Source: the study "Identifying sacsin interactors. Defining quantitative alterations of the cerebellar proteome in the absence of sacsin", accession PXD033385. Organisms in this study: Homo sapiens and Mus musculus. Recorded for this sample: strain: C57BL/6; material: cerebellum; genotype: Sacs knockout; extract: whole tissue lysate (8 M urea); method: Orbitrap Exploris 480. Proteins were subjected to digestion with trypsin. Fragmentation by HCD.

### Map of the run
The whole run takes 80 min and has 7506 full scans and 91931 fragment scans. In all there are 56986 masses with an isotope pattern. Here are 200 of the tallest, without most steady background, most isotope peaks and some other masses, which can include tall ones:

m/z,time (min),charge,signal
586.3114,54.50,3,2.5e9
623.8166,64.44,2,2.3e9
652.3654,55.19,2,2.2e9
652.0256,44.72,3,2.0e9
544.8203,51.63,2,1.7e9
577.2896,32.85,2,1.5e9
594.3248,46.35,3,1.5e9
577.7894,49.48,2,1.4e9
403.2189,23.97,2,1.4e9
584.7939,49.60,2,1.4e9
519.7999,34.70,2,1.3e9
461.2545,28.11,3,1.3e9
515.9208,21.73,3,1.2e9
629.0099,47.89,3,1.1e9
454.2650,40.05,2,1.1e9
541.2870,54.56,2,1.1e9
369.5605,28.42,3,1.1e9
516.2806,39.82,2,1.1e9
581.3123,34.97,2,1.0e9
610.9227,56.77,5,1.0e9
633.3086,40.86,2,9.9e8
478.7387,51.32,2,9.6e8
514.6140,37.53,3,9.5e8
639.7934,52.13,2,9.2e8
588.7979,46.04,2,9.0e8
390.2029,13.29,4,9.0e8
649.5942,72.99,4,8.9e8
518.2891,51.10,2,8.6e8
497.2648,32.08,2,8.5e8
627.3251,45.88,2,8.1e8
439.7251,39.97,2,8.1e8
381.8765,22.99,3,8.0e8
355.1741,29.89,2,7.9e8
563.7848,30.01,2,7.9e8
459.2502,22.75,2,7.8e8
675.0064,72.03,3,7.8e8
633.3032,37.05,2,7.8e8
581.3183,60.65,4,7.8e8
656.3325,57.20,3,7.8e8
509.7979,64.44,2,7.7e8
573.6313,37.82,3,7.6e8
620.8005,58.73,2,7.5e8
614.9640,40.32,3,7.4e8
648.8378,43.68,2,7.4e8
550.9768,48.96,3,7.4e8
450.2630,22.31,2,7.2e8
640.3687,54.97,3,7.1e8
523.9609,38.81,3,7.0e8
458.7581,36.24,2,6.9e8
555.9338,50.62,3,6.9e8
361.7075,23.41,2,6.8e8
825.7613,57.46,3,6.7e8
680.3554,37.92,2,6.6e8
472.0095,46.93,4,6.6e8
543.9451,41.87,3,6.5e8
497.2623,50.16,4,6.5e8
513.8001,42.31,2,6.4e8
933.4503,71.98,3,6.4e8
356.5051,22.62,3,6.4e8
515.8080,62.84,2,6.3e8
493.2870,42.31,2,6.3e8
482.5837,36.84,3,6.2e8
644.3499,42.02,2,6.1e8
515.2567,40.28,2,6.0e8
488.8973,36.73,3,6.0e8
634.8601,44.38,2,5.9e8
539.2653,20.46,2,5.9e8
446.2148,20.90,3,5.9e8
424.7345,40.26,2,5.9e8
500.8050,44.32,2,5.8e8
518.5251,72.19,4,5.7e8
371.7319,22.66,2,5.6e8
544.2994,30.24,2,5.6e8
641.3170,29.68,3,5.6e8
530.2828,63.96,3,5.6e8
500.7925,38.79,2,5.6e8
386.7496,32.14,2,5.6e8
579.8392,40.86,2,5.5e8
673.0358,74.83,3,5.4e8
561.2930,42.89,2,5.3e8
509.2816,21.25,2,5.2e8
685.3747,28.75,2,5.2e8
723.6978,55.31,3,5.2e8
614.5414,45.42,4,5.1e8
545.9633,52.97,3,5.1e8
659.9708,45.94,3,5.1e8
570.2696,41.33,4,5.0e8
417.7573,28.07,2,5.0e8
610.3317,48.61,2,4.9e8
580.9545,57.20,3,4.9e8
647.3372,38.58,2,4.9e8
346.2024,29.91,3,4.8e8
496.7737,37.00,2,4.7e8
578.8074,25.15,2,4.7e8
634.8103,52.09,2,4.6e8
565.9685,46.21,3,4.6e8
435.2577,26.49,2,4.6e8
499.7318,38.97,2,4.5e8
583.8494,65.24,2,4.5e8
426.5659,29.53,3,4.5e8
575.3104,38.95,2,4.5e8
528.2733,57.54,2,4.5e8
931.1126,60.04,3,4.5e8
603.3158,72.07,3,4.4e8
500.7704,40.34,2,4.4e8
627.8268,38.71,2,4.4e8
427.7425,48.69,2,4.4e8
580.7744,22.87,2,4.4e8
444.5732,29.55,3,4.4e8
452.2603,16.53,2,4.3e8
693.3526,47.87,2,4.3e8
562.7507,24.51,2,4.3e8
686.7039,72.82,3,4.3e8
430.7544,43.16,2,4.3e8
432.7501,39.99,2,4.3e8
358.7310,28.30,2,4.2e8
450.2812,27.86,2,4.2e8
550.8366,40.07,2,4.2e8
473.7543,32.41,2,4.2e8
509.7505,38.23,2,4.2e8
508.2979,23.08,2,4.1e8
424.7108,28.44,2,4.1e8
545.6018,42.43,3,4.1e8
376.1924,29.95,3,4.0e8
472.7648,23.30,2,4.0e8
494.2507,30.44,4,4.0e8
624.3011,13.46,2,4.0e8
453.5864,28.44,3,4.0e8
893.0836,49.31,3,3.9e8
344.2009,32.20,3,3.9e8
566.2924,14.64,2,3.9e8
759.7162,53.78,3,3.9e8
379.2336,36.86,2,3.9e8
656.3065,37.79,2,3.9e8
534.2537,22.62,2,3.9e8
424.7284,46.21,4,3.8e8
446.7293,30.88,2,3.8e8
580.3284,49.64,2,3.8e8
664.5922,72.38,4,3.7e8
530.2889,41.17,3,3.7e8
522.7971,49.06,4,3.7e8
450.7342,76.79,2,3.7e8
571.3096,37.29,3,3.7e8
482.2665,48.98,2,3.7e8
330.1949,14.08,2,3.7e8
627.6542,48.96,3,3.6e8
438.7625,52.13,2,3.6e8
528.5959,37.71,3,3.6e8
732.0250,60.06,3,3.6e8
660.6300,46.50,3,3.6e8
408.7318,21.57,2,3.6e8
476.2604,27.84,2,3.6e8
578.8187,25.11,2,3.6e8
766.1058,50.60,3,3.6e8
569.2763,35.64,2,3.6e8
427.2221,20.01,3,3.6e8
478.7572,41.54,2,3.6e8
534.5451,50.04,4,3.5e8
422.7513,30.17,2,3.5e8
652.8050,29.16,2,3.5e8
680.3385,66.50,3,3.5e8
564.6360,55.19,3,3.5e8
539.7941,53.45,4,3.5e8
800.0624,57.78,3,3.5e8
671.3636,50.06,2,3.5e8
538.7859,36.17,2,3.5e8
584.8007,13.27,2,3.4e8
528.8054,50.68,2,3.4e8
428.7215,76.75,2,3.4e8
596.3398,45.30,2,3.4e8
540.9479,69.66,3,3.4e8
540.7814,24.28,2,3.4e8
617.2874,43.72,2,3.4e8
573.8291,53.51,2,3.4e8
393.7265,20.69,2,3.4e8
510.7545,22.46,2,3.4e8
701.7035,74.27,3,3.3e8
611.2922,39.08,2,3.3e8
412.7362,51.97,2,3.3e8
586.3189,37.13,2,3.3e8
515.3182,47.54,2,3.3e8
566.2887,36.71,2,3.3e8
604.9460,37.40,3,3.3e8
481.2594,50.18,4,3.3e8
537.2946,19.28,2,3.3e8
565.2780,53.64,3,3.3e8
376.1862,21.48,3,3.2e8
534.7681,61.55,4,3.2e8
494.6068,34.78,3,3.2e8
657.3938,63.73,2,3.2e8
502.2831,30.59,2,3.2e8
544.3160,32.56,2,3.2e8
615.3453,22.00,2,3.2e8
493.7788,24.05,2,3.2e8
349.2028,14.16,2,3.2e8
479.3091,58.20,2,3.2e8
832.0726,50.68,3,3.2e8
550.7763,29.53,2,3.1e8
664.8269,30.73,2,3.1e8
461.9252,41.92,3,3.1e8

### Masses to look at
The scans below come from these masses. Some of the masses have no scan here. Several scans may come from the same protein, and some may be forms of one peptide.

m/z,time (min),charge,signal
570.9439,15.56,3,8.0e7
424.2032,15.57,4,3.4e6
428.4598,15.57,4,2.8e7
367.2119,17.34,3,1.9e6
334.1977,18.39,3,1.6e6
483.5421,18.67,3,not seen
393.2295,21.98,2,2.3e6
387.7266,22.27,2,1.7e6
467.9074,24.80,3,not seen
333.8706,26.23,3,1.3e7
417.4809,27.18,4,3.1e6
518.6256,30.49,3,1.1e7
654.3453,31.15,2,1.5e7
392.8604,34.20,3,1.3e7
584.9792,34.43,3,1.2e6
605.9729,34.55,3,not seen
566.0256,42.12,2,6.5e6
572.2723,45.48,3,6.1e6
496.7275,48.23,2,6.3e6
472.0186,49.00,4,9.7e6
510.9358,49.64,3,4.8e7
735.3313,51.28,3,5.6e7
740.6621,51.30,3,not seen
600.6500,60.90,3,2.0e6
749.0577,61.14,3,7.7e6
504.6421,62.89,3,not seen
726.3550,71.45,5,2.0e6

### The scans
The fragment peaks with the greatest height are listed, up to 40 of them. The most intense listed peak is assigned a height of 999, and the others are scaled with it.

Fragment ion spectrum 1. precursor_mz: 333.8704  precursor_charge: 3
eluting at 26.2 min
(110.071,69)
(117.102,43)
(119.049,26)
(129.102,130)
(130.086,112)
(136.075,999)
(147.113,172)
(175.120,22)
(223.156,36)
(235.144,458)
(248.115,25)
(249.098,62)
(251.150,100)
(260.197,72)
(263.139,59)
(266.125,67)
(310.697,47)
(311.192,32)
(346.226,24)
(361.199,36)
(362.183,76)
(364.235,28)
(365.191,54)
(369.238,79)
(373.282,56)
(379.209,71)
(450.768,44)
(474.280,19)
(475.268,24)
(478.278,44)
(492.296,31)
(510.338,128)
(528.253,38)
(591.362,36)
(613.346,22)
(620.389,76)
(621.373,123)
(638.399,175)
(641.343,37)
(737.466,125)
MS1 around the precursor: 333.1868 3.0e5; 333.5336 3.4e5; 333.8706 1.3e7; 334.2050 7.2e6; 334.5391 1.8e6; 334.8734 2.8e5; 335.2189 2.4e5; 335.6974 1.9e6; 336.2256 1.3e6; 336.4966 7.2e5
Labelled peaks: immonium H (110.071), y1-H2O+ (129.102), y1-NH3+ (130.086), immonium Y (136.075), y1+ (147.113), int. HL-CO (223.156), a2+ (235.144), int. HL (251.150), y2+ (260.197), b2+ (263.139), int. QH (266.125), y5-NH3++ (311.192), int. HLL (364.235), int. VQH (365.191), y6++ (369.238), y3+ (373.282), int. QHL (379.209), y7++ (450.768), int. VQHL (478.278), int. QHLL (492.296), y4+ (510.338), int. YVQH (528.253), y5-NH3+ (621.373), y5+ (638.399), y6+ (737.466)
Possible identities:
- VYVQHLLK | 0.99
From: NADPH--cytochrome P450 reductase (Por, P37040)

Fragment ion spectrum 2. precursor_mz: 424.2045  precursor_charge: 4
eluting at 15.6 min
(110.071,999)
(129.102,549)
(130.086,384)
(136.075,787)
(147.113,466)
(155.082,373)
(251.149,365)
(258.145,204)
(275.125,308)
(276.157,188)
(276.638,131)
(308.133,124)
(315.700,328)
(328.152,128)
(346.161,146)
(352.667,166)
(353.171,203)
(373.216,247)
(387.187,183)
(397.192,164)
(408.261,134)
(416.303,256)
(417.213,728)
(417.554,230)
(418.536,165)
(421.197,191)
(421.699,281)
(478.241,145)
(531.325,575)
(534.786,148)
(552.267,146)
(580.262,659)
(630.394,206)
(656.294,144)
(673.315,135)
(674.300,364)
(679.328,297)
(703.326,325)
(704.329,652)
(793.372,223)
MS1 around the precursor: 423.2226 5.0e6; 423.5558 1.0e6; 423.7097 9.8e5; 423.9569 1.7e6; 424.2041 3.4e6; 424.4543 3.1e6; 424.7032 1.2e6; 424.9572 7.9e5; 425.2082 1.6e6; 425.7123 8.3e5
Labelled peaks: immonium H (110.071), y1-H2O+ (129.102), y1-NH3+ (130.086), immonium Y (136.075), y1+ (147.113), y2-H2O+ (258.145), b2+ (275.125), y2+ (276.157), b3-H2O+ (328.152), b3+ (346.161), y3-H2O+ (387.187), b7++ (397.192), a5+ (552.267), b5+ (580.262), y6-H2O+ (656.294), y6+ (674.300), b6+ (679.328), b7+ (793.372)
Possible identities:
- HHAAYVNNLN(-17.03)ATEEK | 0.65
- HHAAYVNN(-17.03)LNATEEK | 0.05
- anything else | 0.30
Positional isomers that this scan does not fully resolve.
From: Superoxide dismutase [Mn], mitochondrial (Sod2, P09671), if the peptide is right

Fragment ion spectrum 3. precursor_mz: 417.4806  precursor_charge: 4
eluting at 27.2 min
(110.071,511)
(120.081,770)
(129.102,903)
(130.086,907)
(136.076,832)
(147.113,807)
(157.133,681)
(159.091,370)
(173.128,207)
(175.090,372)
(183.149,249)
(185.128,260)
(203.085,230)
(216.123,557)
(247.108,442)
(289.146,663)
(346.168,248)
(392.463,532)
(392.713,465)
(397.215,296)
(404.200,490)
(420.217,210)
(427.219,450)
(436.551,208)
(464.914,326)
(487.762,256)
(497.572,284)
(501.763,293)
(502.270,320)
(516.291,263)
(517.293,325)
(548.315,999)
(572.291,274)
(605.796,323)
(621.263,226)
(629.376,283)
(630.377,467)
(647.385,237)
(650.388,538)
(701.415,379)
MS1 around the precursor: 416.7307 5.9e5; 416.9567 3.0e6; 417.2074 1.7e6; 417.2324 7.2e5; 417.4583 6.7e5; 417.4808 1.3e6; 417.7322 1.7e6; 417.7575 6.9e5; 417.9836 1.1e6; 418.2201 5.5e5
Labelled peaks: immonium H (110.071), y1-H2O+ (129.102), y1-NH3+ (130.086), immonium Y (136.076), y1+ (147.113), b9-H2O++ (501.763), y10-H2O++ (517.293), y5+ (548.315), y6-H2O+ (629.376), y6+ (647.385)
Possible identities:
- QYNIPHGPIVGSTRK | 0.60
- anything else | 0.40
From: Emerin (Emd, O08579), if the peptide is right

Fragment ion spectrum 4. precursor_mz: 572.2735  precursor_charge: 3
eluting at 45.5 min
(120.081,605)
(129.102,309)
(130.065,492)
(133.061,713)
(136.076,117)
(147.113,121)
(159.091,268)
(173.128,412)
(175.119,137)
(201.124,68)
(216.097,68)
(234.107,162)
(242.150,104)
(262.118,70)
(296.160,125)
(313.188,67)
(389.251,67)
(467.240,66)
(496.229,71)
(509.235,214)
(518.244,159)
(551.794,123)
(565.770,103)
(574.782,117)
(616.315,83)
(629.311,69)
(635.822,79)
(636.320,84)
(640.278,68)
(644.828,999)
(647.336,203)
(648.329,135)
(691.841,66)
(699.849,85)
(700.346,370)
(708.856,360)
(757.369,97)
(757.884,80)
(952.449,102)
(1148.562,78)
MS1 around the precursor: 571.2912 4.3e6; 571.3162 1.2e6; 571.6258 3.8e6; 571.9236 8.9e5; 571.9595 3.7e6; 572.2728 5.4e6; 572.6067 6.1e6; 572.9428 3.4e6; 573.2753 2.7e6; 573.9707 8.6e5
Labelled peaks: immonium F (120.081), y1+ (133.061), immonium W (159.091), y2-H2O+ (216.097), y2+ (234.107), b2+ (262.118), b10-H2O++ (509.235), b10++ (518.244), b11-H2O++ (565.770), b11++ (574.782), b12++ (648.329), b11+ (1148.562)
Possible identities:
- FNGGGHINHTIFWTN | 0.90
From: Superoxide dismutase [Mn], mitochondrial (Sod2, P09671)

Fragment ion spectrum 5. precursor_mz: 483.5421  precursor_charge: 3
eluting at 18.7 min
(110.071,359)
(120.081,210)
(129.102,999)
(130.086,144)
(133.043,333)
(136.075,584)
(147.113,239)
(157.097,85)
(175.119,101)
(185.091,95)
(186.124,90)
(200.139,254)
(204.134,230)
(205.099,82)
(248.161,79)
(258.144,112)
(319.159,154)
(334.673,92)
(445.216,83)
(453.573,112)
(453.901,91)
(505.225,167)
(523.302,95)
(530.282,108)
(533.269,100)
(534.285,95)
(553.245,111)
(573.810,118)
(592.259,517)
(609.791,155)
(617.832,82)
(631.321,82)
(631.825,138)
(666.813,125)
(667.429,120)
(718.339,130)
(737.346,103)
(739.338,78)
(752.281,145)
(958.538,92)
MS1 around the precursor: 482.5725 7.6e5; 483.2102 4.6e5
Labelled peaks: immonium F (120.081), y1-H2O+ (129.102), y1-NH3+ (130.086), immonium C(cam) (133.043), immonium Y (136.075), y1+ (147.113), y2-H2O+ (186.124), b2+ (200.139), y2+ (204.134), y3+ (319.159), y5+ (505.225), b5+ (533.269), y6+ (592.259), y7+ (752.281)
Possible identities:
- AKFGEYC(+57.02)SGEDGK as its M+1 isotope | 0.99
From: Uncharacterized protein KIAA0513 (Kiaa0513, Q8R0A7)

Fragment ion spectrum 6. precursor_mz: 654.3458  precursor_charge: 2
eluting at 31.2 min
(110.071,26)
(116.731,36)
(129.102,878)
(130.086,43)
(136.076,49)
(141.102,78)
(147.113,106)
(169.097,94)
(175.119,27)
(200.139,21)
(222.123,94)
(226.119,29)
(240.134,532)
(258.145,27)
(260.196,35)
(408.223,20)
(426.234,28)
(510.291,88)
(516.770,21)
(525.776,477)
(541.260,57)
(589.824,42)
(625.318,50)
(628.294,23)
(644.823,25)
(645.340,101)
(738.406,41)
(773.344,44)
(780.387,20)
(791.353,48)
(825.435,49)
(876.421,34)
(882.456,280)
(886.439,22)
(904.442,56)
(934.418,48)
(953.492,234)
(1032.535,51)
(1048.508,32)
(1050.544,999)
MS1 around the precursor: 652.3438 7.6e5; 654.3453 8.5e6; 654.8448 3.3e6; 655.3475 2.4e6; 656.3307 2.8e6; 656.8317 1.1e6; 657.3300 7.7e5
Labelled peaks: y1-H2O+ (129.102), y1-NH3+ (130.086), immonium Y (136.076), int. PA-CO (141.102), y1+ (147.113), int. PA (169.097), int. PAG (226.119), b2-H2O+ (240.134), b2+ (258.145), y2+ (260.196), b4-H2O+ (408.223), b4+ (426.234), y4+ (510.291), y10-H2O++ (516.770), y10++ (525.776), int. PAGSID (541.260), y11++ (589.824), y5+ (625.318), precursor-H2O++ (645.340), y6+ (738.406), b8-H2O+ (780.387), y7+ (825.435), y8+ (882.456), y9+ (953.492), y10-H2O+ (1032.535), y10+ (1050.544)
Possible identities:
- EKPAGSIDSYLK | 0.99
From: Uncharacterized protein KIAA0513 (Kiaa0513, Q8R0A7)

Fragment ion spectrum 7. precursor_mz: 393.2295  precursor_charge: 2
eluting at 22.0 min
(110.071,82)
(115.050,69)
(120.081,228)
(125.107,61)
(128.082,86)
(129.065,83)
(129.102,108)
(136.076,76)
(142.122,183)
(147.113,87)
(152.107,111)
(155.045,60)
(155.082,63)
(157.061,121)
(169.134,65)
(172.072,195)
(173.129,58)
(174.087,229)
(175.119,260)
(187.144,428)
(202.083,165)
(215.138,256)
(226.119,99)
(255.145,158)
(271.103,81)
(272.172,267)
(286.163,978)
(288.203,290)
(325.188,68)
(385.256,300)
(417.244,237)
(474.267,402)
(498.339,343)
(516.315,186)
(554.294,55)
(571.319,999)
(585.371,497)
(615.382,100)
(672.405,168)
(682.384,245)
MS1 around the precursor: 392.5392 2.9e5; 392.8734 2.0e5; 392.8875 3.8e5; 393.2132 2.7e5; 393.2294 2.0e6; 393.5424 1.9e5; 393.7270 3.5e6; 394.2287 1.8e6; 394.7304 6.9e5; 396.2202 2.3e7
Labelled peaks: int. PG (155.082), y1+ (175.119), a2+ (187.144), b2+ (215.138), y5++ (286.163), y2+ (288.203), y3+ (417.244), y4+ (474.267), y5-NH3+ (554.294), y5+ (571.319)
Possible identities:
- LTPGELR | 0.95
From: Delphilin (Grid2ip, Q0QWG9)

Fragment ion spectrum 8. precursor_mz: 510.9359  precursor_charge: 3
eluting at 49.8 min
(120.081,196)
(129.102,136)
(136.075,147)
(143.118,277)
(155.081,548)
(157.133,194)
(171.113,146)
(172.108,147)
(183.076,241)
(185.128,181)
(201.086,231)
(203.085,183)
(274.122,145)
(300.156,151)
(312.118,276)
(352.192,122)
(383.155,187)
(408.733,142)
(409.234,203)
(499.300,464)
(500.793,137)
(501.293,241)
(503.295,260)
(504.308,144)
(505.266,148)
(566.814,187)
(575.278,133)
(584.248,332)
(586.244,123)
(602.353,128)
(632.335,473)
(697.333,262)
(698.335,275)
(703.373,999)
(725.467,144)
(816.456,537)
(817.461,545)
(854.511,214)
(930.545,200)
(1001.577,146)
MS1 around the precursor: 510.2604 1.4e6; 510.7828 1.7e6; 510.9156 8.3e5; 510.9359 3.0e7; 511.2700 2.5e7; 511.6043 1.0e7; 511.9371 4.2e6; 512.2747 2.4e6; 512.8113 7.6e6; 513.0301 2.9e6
Labelled peaks: y1-H2O+ (129.102), int. AL-CO (157.133), a2+ (172.108), b2-NH3+ (183.076), int. AL (185.128), int. AE (201.086), int. AM (203.085), int. AMA (274.122), b3-NH3+ (312.118), y6++ (352.192), b4-NH3+ (383.155), y7++ (408.733), y9++ (500.793), y4+ (503.295), precursor-NH3+++ (505.266), b6-H2O+ (584.248), y5+ (632.335), b7-H2O+ (697.333), y6+ (703.373), y7+ (816.456), y7+ M+1 (817.461)
Possible identities:
- QAEAMALLAEAERK | 0.90
From: Alpha-soluble NSF attachment protein (Napa, Q9DB05)

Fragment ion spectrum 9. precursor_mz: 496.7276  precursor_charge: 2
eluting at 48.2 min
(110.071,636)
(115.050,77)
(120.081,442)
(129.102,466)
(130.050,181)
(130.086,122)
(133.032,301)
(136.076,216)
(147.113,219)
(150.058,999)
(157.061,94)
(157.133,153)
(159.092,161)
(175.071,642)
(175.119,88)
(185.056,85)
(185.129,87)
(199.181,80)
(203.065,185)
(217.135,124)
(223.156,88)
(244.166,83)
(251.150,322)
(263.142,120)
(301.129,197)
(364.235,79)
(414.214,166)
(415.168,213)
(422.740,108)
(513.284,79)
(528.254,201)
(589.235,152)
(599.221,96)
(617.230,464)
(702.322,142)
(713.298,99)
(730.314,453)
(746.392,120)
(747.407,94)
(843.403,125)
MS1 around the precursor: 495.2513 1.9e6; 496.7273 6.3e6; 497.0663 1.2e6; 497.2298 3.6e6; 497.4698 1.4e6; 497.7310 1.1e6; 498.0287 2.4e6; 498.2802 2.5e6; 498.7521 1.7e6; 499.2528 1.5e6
Labelled peaks: -
Possible identities: unassigned

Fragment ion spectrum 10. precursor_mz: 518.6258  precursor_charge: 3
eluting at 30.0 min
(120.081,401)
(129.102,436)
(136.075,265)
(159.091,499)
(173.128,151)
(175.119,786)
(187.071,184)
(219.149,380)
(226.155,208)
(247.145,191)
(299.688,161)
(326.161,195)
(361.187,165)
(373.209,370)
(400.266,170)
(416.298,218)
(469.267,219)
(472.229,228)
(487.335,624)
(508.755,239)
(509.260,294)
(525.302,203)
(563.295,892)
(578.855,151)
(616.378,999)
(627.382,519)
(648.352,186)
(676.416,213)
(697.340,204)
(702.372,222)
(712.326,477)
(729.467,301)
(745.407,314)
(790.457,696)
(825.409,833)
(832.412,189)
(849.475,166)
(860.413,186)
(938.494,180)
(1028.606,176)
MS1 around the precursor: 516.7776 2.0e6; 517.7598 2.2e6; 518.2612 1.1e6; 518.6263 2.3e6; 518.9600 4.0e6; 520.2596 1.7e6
Labelled peaks: y1+ (175.119), int. GE (187.071), int. PK (226.155), y5-H2O++ (299.688), y3+ (416.298), y4+ (487.335), int. PKGEL (525.302), y10++ (578.855), y5+ (616.378), y11++ (627.382), b8+ (712.326), y6+ (729.467), b9+ (825.409), b10+ (938.494), y9+ (1028.606)
Possible identities:
- GGGEPKGELLEAIKR | 0.99
From: Superoxide dismutase [Mn], mitochondrial (Sod2, P09671)
Apparently also in the isolation window: VFNLYPRK, charge 2, m/z 518.80; its peaks: b2+ (247.145), b3+ (361.187), y3+ (400.266), y5+ (676.416), y6+ (790.457)

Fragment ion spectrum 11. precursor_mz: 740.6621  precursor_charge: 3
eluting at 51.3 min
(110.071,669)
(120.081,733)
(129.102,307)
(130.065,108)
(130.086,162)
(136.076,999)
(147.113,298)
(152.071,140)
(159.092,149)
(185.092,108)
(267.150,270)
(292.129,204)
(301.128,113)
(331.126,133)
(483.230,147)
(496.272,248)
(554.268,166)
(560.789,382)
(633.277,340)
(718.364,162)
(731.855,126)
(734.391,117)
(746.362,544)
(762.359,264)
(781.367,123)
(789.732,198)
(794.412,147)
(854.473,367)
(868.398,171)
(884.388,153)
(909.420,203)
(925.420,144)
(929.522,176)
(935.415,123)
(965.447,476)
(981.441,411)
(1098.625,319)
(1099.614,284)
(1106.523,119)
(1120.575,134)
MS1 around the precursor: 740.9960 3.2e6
Labelled peaks: immonium H (110.071), immonium F (120.081), y1-H2O+ (129.102), y1-NH3+ (130.086), immonium Y (136.076), y1+ (147.113), immonium W (159.092), int. YQ (292.129), b2+ (301.128), int. QSD (331.126), b5+ (633.277), a6+ (718.364), b6+ (746.362), y7+ (781.367), y8+ (868.398), b7+ (909.420), y9+ (981.441), b9-H2O+ (1106.523)
Possible identities:
- HYGFQLYQSDP(+15.99)SGNYGGWK | 0.20
- HYGFQLYQSDPSGNYGGW(+15.99)K | 0.10
- anything else | 0.70
Positional isomers that this scan does not fully resolve.
From: Proteasome subunit alpha type-4 (Psma4, Q9R1P0), if the peptide is right

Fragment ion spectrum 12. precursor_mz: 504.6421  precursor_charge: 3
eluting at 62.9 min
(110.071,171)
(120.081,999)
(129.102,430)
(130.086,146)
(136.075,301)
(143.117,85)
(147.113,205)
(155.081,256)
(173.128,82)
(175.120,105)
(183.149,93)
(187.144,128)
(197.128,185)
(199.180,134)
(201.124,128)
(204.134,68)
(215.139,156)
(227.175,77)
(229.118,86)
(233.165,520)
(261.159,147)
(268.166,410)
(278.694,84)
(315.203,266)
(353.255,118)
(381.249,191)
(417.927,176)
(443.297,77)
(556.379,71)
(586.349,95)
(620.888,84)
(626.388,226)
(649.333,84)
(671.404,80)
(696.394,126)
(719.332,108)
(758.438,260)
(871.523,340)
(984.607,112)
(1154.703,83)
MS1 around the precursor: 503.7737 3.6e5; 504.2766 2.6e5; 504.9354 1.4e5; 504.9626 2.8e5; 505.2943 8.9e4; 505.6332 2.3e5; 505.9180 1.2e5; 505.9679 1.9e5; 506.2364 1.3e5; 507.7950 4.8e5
Labelled peaks: immonium F (120.081), y1-H2O+ (129.102), y1-NH3+ (130.086), y1+ (147.113), int. PG (155.081), int. LI-CO (199.180), y2-NH3+ (201.124), int. LI (227.175), int. DI (229.118), a2+ (233.165), b2+ (261.159), int. PGL (268.166), y5++ (278.694), y3+ (315.203), int. PGLI (381.249), y12+++ (417.927), y4+ (443.297), y5+ (556.379), y12++ (626.388), y6+ (671.404), y7+ (758.438), y8+ (871.523), y9+ (984.607), y11+ (1154.703)
Possible identities:
- IFPGLILSDIKPAK | 0.99
From: Adenylate cyclase type 1 (Adcy1, O88444)

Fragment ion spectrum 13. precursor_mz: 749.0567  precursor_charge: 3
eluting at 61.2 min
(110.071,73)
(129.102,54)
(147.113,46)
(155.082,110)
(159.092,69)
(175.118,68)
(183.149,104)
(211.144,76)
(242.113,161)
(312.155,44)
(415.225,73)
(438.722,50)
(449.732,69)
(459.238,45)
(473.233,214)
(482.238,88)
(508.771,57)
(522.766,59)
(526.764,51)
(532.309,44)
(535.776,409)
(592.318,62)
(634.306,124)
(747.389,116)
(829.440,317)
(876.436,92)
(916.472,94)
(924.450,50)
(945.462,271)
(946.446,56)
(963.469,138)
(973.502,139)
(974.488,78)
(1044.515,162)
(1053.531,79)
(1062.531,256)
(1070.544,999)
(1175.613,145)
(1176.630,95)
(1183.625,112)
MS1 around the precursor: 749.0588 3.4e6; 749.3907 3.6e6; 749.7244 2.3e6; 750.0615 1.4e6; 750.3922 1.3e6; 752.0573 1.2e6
Labelled peaks: immonium H (110.071), y1-H2O+ (129.102), y1+ (147.113), int. GP (155.082), immonium W (159.092), int. LP-CO (183.149), int. LP (211.144), int. PGS (242.113), y8++ (415.225), b8++ (438.722), y9-H2O++ (449.732), b9-H2O++ (473.233), b9++ (482.238), b10-H2O++ (522.766), y5+ (532.309), y11++ (535.776), y12++ (592.318), b6+ (634.306), b7+ (747.389), y8+ (829.440), b8+ (876.436), y9+ (916.472), b9-H2O+ (945.462), b9+ (963.469), y10+ (973.502), b10-H2O+ (1044.515), y11-NH3+ (1053.531), b10+ (1062.531), y11+ (1070.544), b11+ (1175.613), y12+ (1183.625)
Possible identities:
- GHGPVWIESVLPGSPAENASLK | 0.99
From: Delphilin (Grid2ip, Q0QWG9)

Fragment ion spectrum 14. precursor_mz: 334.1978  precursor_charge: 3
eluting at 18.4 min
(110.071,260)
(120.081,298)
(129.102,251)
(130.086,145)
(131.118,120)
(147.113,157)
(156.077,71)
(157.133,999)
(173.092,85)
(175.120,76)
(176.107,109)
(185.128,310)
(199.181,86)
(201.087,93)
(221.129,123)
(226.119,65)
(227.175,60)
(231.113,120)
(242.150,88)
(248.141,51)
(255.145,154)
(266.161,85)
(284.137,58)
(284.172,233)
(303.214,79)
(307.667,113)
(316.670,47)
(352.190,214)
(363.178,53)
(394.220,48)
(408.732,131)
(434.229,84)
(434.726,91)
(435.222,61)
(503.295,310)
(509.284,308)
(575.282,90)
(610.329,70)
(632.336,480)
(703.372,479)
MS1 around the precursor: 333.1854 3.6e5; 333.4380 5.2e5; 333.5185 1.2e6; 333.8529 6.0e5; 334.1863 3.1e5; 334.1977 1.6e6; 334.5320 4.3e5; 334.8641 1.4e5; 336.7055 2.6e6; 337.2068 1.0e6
Relative to scan 8, the neutral mass is about 530.21 Da lighter. Recurring here: scan 8's y4+, y5+, y6+, y6++ and y7++.
Labelled peaks: y1-H2O+ (129.102), y1-NH3+ (130.086), y1+ (147.113), a2+ (157.133), int. AE-CO (173.092), b2+ (185.128), int. LL-CO (199.181), int. AE (201.087), int. LL (227.175), y2+ (303.214), y5-H2O++ (307.667), y5++ (316.670), y6++ (352.190), y7++ (408.732), y4+ (503.295), y5+ (632.336), y6+ (703.372)
Possible identities:
- ALLAEAERK | 0.99
From: Alpha-soluble NSF attachment protein (Napa, Q9DB05)

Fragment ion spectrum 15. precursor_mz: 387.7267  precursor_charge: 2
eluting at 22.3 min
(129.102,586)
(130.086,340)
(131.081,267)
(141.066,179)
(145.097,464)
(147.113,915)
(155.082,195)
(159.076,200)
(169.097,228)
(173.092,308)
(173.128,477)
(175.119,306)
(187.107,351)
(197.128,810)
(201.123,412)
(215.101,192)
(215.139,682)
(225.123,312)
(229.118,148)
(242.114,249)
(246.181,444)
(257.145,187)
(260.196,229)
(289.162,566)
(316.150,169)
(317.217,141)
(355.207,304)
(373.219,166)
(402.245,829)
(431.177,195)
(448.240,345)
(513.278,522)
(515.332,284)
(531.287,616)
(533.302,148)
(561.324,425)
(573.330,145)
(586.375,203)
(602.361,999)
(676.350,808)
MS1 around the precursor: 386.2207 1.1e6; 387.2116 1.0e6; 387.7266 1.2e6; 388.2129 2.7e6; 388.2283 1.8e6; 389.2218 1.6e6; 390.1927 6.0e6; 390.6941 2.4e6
Labelled peaks: a2+ (145.097), b2-H2O+ (155.082), b2+ (173.092), y1+ (175.119), b3-H2O+ (242.114), y3+ (289.162), y4+ (402.245), y5+ (515.332), y6+ (602.361)
Possible identities:
- ATSLLGGR | 0.99
From: Delphilin (Grid2ip, Q0QWG9)

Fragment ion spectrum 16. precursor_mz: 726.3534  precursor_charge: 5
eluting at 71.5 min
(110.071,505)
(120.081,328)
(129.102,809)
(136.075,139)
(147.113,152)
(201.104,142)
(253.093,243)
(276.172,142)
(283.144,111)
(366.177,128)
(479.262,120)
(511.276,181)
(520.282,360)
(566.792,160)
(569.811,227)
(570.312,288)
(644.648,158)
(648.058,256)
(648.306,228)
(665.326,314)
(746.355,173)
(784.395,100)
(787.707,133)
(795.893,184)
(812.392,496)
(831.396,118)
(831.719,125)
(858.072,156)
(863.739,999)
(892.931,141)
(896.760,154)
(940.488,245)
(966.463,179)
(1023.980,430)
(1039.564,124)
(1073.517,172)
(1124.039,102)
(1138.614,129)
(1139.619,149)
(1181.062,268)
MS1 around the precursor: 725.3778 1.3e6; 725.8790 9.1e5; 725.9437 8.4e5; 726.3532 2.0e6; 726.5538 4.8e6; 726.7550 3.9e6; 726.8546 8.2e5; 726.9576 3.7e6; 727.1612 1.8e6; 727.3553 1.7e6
Labelled peaks: immonium H (110.071), immonium F (120.081), y1-H2O+ (129.102), y1+ (147.113), b2+ (253.093), int. FK (276.172), b3+ (366.177), b4+ (479.262), b9-H2O++ (511.276), b9++ (520.282), y9++ (566.792), y16+++ (644.648), b6+ (665.326), y12++ (746.355), a7+ (784.395), y20+++ (787.707), y13++ (795.893), b7+ (812.392), y21+++ (831.396), y22+++ (863.739), y15++ (892.931), y23+++ (896.760), b8+ (940.488), y16++ (966.463), y17++ (1023.980), b9+ (1039.564), y18++ (1073.517), y19++ (1124.039), y20++ (1181.062)
Possible identities:
- HDIIGEFKVPMNTVDFGHVTEEWRDLQSAEK | 0.99
From: Synaptotagmin-1 (Syt1, P46096)

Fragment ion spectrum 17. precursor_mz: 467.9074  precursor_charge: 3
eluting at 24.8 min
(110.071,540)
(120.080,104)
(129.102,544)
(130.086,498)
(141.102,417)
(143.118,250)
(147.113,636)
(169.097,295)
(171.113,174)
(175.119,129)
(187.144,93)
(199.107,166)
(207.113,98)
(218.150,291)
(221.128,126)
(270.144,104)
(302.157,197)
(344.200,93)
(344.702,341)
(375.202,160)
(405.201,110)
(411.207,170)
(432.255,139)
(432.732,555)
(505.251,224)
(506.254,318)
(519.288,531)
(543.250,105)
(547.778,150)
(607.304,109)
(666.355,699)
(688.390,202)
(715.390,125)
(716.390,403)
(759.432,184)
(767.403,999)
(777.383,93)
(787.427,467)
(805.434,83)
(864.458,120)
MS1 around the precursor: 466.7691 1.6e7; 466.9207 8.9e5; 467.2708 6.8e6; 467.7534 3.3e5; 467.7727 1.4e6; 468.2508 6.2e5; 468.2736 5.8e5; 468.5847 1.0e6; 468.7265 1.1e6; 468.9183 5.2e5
Labelled peaks: immonium H (110.071), immonium F (120.080), y1-H2O+ (129.102), y1-NH3+ (130.086), a2+ (143.118), y1+ (147.113), b2+ (171.113), y10+++ (411.207), y9++ (547.778), y10-H2O++ (607.304)
Possible identities:
- GLHTFERDLGEK | 0.85
- anything else | 0.15
From: Agrin (Agrn, A2ASQ1)

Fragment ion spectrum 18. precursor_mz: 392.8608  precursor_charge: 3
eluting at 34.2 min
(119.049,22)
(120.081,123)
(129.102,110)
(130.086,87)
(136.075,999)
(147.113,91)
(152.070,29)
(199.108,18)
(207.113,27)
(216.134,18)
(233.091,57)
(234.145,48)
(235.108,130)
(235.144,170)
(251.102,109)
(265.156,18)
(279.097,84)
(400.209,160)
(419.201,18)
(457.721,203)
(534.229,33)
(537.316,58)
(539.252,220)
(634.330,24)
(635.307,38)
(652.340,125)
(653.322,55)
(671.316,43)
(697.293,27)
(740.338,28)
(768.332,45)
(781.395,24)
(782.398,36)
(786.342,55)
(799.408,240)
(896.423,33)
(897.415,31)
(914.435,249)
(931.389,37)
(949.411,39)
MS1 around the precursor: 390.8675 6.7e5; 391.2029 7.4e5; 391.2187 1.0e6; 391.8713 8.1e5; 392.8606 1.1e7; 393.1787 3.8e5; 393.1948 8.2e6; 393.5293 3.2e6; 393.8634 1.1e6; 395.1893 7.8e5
Labelled peaks: immonium F (120.081), y1-H2O+ (129.102), y1-NH3+ (130.086), immonium Y (136.075), y1+ (147.113), int. FS-CO (207.113), y2-H2O+ (216.134), y2+ (234.145), int. FS (235.108), a2+ (235.144), int. YD-CO (251.102), int. YD (279.097), y6++ (400.209), int. FDR (419.201), y7++ (457.721), int. DFDR (534.229), y4+ (537.316), y8++ (539.252), y5-H2O+ (634.330), y5-NH3+ (635.307), y5+ (652.340), y6-H2O+ (781.395), y6+ (799.408), y7-H2O+ (896.423), y7-NH3+ (897.415), y7+ (914.435)
Possible identities:
- VYDFDRFSK | 0.99
From: Synaptotagmin-1 (Syt1, P46096)

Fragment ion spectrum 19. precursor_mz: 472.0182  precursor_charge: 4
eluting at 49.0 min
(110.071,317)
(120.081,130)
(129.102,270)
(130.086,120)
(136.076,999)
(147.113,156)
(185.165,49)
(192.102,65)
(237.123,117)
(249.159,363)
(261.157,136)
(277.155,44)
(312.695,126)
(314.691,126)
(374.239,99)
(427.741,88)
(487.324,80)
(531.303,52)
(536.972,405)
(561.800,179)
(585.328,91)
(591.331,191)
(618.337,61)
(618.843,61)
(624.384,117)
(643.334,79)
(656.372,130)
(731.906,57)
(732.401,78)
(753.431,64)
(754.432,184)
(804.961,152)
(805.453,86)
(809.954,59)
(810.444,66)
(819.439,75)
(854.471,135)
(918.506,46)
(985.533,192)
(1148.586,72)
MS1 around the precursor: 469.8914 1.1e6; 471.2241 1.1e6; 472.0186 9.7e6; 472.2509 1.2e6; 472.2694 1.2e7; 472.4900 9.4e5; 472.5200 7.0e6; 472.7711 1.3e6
Labelled peaks: immonium H (110.071), y1-H2O+ (129.102), y1-NH3+ (130.086), immonium Y (136.076), y1+ (147.113), a2+ (249.159), y2+ (261.157), b2+ (277.155), y5++ (312.695), y3+ (374.239), y7++ (427.741), y4+ (487.324), y14+++ (536.972), y10++ (591.331), y5+ (624.384), y6+ (753.431), y13++ (754.432), y14++ (804.961), y7+ (854.471)
Possible identities:
- LYTGLREVVTEHLINK | 0.99
From: Cullin-3 (Cul3, Q9JLV5)

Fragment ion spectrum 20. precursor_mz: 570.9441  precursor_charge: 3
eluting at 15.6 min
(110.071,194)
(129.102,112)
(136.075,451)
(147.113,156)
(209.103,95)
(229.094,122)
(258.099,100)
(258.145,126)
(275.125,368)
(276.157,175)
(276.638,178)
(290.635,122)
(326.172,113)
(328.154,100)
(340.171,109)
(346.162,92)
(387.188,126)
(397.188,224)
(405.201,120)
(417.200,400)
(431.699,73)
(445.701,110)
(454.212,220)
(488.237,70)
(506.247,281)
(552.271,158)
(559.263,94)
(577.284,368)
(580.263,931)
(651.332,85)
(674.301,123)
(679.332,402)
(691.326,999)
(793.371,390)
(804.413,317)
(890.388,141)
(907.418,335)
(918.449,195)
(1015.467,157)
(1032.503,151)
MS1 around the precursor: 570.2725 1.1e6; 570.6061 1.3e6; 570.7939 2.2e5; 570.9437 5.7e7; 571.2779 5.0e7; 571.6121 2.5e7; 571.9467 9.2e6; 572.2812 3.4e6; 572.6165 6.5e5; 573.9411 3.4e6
Labelled peaks: immonium H (110.071), y1-H2O+ (129.102), immonium Y (136.075), y1+ (147.113), b4++ (209.103), int. NN (229.094), y2-H2O+ (258.145), b2+ (275.125), y2+ (276.157), b5++ (290.635), b3-H2O+ (328.154), b6++ (340.171), b3+ (346.162), y3-H2O+ (387.188), b7++ (397.188), y3+ (405.201), b4+ (417.200), b8-NH3++ (445.701), b8++ (454.212), y4-H2O+ (488.237), y4+ (506.247), a5+ (552.271), y5+ (577.284), b5+ (580.263), a6+ (651.332), y6-NH3+ (674.301), b6+ (679.332), y6+ (691.326), b7+ (793.371), y7+ (804.413), b8-NH3+ (890.388), b8+ (907.418), y8+ (918.449), y9-NH3+ (1015.467), y9+ (1032.503)
Possible identities:
- HHAAYVNNLNATEEK | 0.99
From: Superoxide dismutase [Mn], mitochondrial (Sod2, P09671)

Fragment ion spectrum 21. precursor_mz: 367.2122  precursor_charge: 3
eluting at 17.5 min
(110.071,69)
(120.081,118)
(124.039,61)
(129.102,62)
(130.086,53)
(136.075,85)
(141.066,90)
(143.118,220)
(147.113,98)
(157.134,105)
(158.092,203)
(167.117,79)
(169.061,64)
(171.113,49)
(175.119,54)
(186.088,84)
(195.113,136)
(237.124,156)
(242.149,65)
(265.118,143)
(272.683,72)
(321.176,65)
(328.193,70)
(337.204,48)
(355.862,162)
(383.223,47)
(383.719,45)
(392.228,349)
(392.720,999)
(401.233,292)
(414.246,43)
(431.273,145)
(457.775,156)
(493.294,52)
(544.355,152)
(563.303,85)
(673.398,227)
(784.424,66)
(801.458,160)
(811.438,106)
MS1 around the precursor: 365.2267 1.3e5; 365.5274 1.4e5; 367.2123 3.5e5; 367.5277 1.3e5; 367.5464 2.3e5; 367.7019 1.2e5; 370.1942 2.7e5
Labelled peaks: y1-H2O+ (129.102), y1-NH3+ (130.086), y1+ (147.113), a2+ (158.092), b2-NH3+ (169.061), b2+ (186.088), int. IQ (242.149), y4++ (272.683), y5++ (337.204), y6-H2O++ (392.228), y6-NH3++ (392.720), y6++ (401.233), y3-NH3+ (414.246), y3+ (431.273), y7++ (457.775), y8++ (493.294), y4+ (544.355), y5+ (673.398), y6-NH3+ (784.424), y6+ (801.458)
Possible identities:
- NAIQEIQRK | 0.99
From: Cullin-3 (Cul3, Q9JLV5)

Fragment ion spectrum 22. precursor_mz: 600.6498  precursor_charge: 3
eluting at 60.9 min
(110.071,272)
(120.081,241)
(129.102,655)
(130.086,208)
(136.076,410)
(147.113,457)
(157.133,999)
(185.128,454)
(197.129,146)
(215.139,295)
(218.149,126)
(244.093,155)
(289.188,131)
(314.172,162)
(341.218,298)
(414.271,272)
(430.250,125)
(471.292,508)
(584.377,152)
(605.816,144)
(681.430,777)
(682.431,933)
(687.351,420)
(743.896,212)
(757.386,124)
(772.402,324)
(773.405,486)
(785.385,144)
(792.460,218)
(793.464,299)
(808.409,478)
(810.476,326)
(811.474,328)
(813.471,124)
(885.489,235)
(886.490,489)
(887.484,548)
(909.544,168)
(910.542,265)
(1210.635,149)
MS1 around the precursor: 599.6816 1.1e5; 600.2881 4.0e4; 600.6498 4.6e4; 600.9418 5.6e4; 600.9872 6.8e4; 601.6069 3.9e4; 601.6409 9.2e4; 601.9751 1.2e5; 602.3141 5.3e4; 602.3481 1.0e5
Labelled peaks: immonium F (120.081), y1-H2O+ (129.102), y1-NH3+ (130.086), immonium Y (136.076), y1+ (147.113), a2+ (157.133), b2+ (185.128), y2+ (218.149), y3+ (289.188), b3+ (314.172), y11++ (605.816), y12++ (687.351), y13++ (743.896), y14++ (808.409), y11+ (1210.635)
Possible identities:
- AIEIYTDMGRFTIAAK | 0.90
From: Alpha-soluble NSF attachment protein (Napa, Q9DB05)

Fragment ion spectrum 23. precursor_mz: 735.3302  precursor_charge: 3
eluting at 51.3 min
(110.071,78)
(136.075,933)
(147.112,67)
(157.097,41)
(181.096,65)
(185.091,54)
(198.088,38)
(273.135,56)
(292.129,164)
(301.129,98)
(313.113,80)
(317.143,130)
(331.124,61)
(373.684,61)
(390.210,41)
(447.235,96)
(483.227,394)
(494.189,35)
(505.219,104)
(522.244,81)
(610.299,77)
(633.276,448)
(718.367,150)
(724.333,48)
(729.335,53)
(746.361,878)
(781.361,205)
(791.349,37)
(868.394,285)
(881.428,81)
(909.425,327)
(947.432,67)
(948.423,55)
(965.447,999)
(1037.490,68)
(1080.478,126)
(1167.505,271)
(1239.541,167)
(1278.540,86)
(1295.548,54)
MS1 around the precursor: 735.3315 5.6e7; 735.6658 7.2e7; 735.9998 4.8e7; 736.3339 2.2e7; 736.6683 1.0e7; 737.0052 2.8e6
Labelled peaks: immonium H (110.071), immonium Y (136.075), y1+ (147.112), int. PS-CO (157.097), int. PS (185.091), a2+ (273.135), int. YQ (292.129), b2+ (301.129), int. QSD-H2O (313.113), b5++ (317.143), int. QSD (331.124), b6++ (373.684), y3+ (390.210), y4+ (447.235), y9++ (483.227), int. YQSD (494.189), b4+ (505.219), y5+ (610.299), b5+ (633.276), a6+ (718.367), b6+ (746.361), y7+ (781.361), y8+ (868.394), a7+ (881.428), b7+ (909.425), y9-H2O+ (947.432), y9-NH3+ (948.423), y9+ (965.447), b8+ (1037.490), y10+ (1080.478), y11+ (1167.505), b10+ (1239.541), y12-NH3+ (1278.540)
Possible identities:
- HYGFQLYQSDPSGNYGGWK | 0.99
From: Proteasome subunit alpha type-4 (Psma4, Q9R1P0)

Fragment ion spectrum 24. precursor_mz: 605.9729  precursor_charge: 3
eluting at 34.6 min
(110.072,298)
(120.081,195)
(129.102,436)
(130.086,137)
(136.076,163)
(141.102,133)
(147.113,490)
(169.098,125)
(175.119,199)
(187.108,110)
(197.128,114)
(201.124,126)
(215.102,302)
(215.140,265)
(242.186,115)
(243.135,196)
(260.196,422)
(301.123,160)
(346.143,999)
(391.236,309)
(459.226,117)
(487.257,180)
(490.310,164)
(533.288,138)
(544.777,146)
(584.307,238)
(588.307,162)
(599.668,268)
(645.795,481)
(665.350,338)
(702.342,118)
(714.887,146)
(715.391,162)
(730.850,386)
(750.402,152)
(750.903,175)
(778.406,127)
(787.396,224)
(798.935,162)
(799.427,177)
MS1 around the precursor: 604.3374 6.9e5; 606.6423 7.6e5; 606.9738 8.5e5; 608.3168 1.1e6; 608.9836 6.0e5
Labelled peaks: y1+ (175.119), a2+ (215.140), b2+ (243.135), y10++ (487.257), y11++ (544.777), y13++ (645.795), y14++ (702.342), y15++ (730.850), y16++ (787.396)
Possible identities:
- ELLGLSDDGGTKTEGAPR | 0.90
From: GTPase-activating Rap/Ran-GAP domain-like protein 3 (Garnl3, Q3V0G7)

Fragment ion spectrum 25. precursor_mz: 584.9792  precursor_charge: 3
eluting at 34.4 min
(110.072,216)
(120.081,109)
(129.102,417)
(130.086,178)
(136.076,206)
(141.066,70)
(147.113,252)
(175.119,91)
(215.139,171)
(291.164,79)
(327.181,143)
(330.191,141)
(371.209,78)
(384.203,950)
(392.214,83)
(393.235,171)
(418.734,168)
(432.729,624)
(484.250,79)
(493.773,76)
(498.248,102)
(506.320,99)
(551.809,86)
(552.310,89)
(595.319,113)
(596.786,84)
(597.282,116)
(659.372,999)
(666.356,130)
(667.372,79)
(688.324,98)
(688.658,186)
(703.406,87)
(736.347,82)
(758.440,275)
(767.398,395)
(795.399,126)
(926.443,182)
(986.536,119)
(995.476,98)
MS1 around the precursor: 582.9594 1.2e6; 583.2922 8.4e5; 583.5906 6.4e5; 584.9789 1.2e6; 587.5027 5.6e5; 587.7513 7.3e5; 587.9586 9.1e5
Labelled peaks: immonium H (110.072), b2-NH3++ (120.081), y1-H2O+ (129.102), y1-NH3+ (130.086), y1+ (147.113), int. LT (215.139), y3+ (291.164), b5++ (327.181), y7++ (330.191), y8-NH3++ (371.209), b6++ (384.203), y4+ (392.214), b3+ (393.235), b7++ (432.729), y10++ (493.773), b8++ (498.248), b4+ (506.320), y7+ (659.372), y8+ (758.440), b6+ (767.398), b15-NH3++ (795.399), y10+ (986.536)
Possible identities:
- RVHLM(+15.99)NPMVPGLTGSK | 0.99
From: Tyrosine--tRNA ligase, cytoplasmic (Yars1, Q91WQ3)

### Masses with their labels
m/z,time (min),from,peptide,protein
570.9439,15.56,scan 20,HHAAYVNNLNATEEK,Sod2
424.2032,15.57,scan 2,HHAAYVNNLN(-17.03)ATEEK (uncertain),"Sod2, if the peptide is right"
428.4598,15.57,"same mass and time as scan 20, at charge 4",HHAAYVNNLNATEEK,Sod2
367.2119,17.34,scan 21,NAIQEIQRK,Cul3
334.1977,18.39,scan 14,ALLAEAERK,Napa
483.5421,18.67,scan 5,AKFGEYC(+57.02)SGEDGK as its M+1 isotope,Kiaa0513
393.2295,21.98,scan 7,LTPGELR,Grid2ip
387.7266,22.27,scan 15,ATSLLGGR,Grid2ip
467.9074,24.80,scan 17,GLHTFERDLGEK,Agrn
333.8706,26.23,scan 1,VYVQHLLK,Por
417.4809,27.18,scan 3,QYNIPHGPIVGSTRK (uncertain),"Emd, if the peptide is right"
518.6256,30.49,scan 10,GGGEPKGELLEAIKR,Sod2
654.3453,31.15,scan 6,EKPAGSIDSYLK,Kiaa0513
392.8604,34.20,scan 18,VYDFDRFSK,Syt1
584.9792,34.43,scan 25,RVHLM(+15.99)NPMVPGLTGSK,Yars1
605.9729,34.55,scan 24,ELLGLSDDGGTKTEGAPR,Garnl3
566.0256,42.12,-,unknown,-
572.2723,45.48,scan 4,FNGGGHINHTIFWTN,Sod2
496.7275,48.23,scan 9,unknown,-
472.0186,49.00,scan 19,LYTGLREVVTEHLINK,Cul3
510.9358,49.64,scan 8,QAEAMALLAEAERK,Napa
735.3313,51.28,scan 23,HYGFQLYQSDPSGNYGGWK,Psma4
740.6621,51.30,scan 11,HYGFQLYQSDP(+15.99)SGNYGGWK (only a guess),"Psma4, if the peptide is right"
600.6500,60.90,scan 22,AIEIYTDMGRFTIAAK,Napa
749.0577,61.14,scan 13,GHGPVWIESVLPGSPAENASLK,Grid2ip
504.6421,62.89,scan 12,IFPGLILSDIKPAK,Adcy1
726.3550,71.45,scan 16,HDIIGEFKVPMNTVDFGHVTEEWRDLQSAEK,Syt1

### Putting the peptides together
- Scans 4, 10 and 20: 3 peptides of Superoxide dismutase [Mn], mitochondrial (Sod2, P09671). These scans cover residues 54-68, 90-104 and 109-123 of its 222 residues. Scan 2 may belong here too.
- Scans 5 and 6: 2 peptides of Uncharacterized protein KIAA0513 (Kiaa0513, Q8R0A7). These scans cover residues 119-131 and 203-214 of its 407 residues.
- Scans 7, 13 and 15: 3 peptides of Delphilin (Grid2ip, Q0QWG9). These scans cover residues 252-259, 284-305 and 904-910 of its 1203 residues.
- Scans 8, 14 and 22: 3 peptides of Alpha-soluble NSF attachment protein (Napa, Q9DB05). These scans cover residues 7-20 and 107-122 of its 295 residues.
- Scans 16 and 18: 2 peptides of Synaptotagmin-1 (Syt1, P46096). These scans cover residues 228-267 of its 421 residues.
- Scans 19 and 21: 2 peptides of Cullin-3 (Cul3, Q9JLV5). These scans cover residues 39-47 and 73-88 of its 768 residues.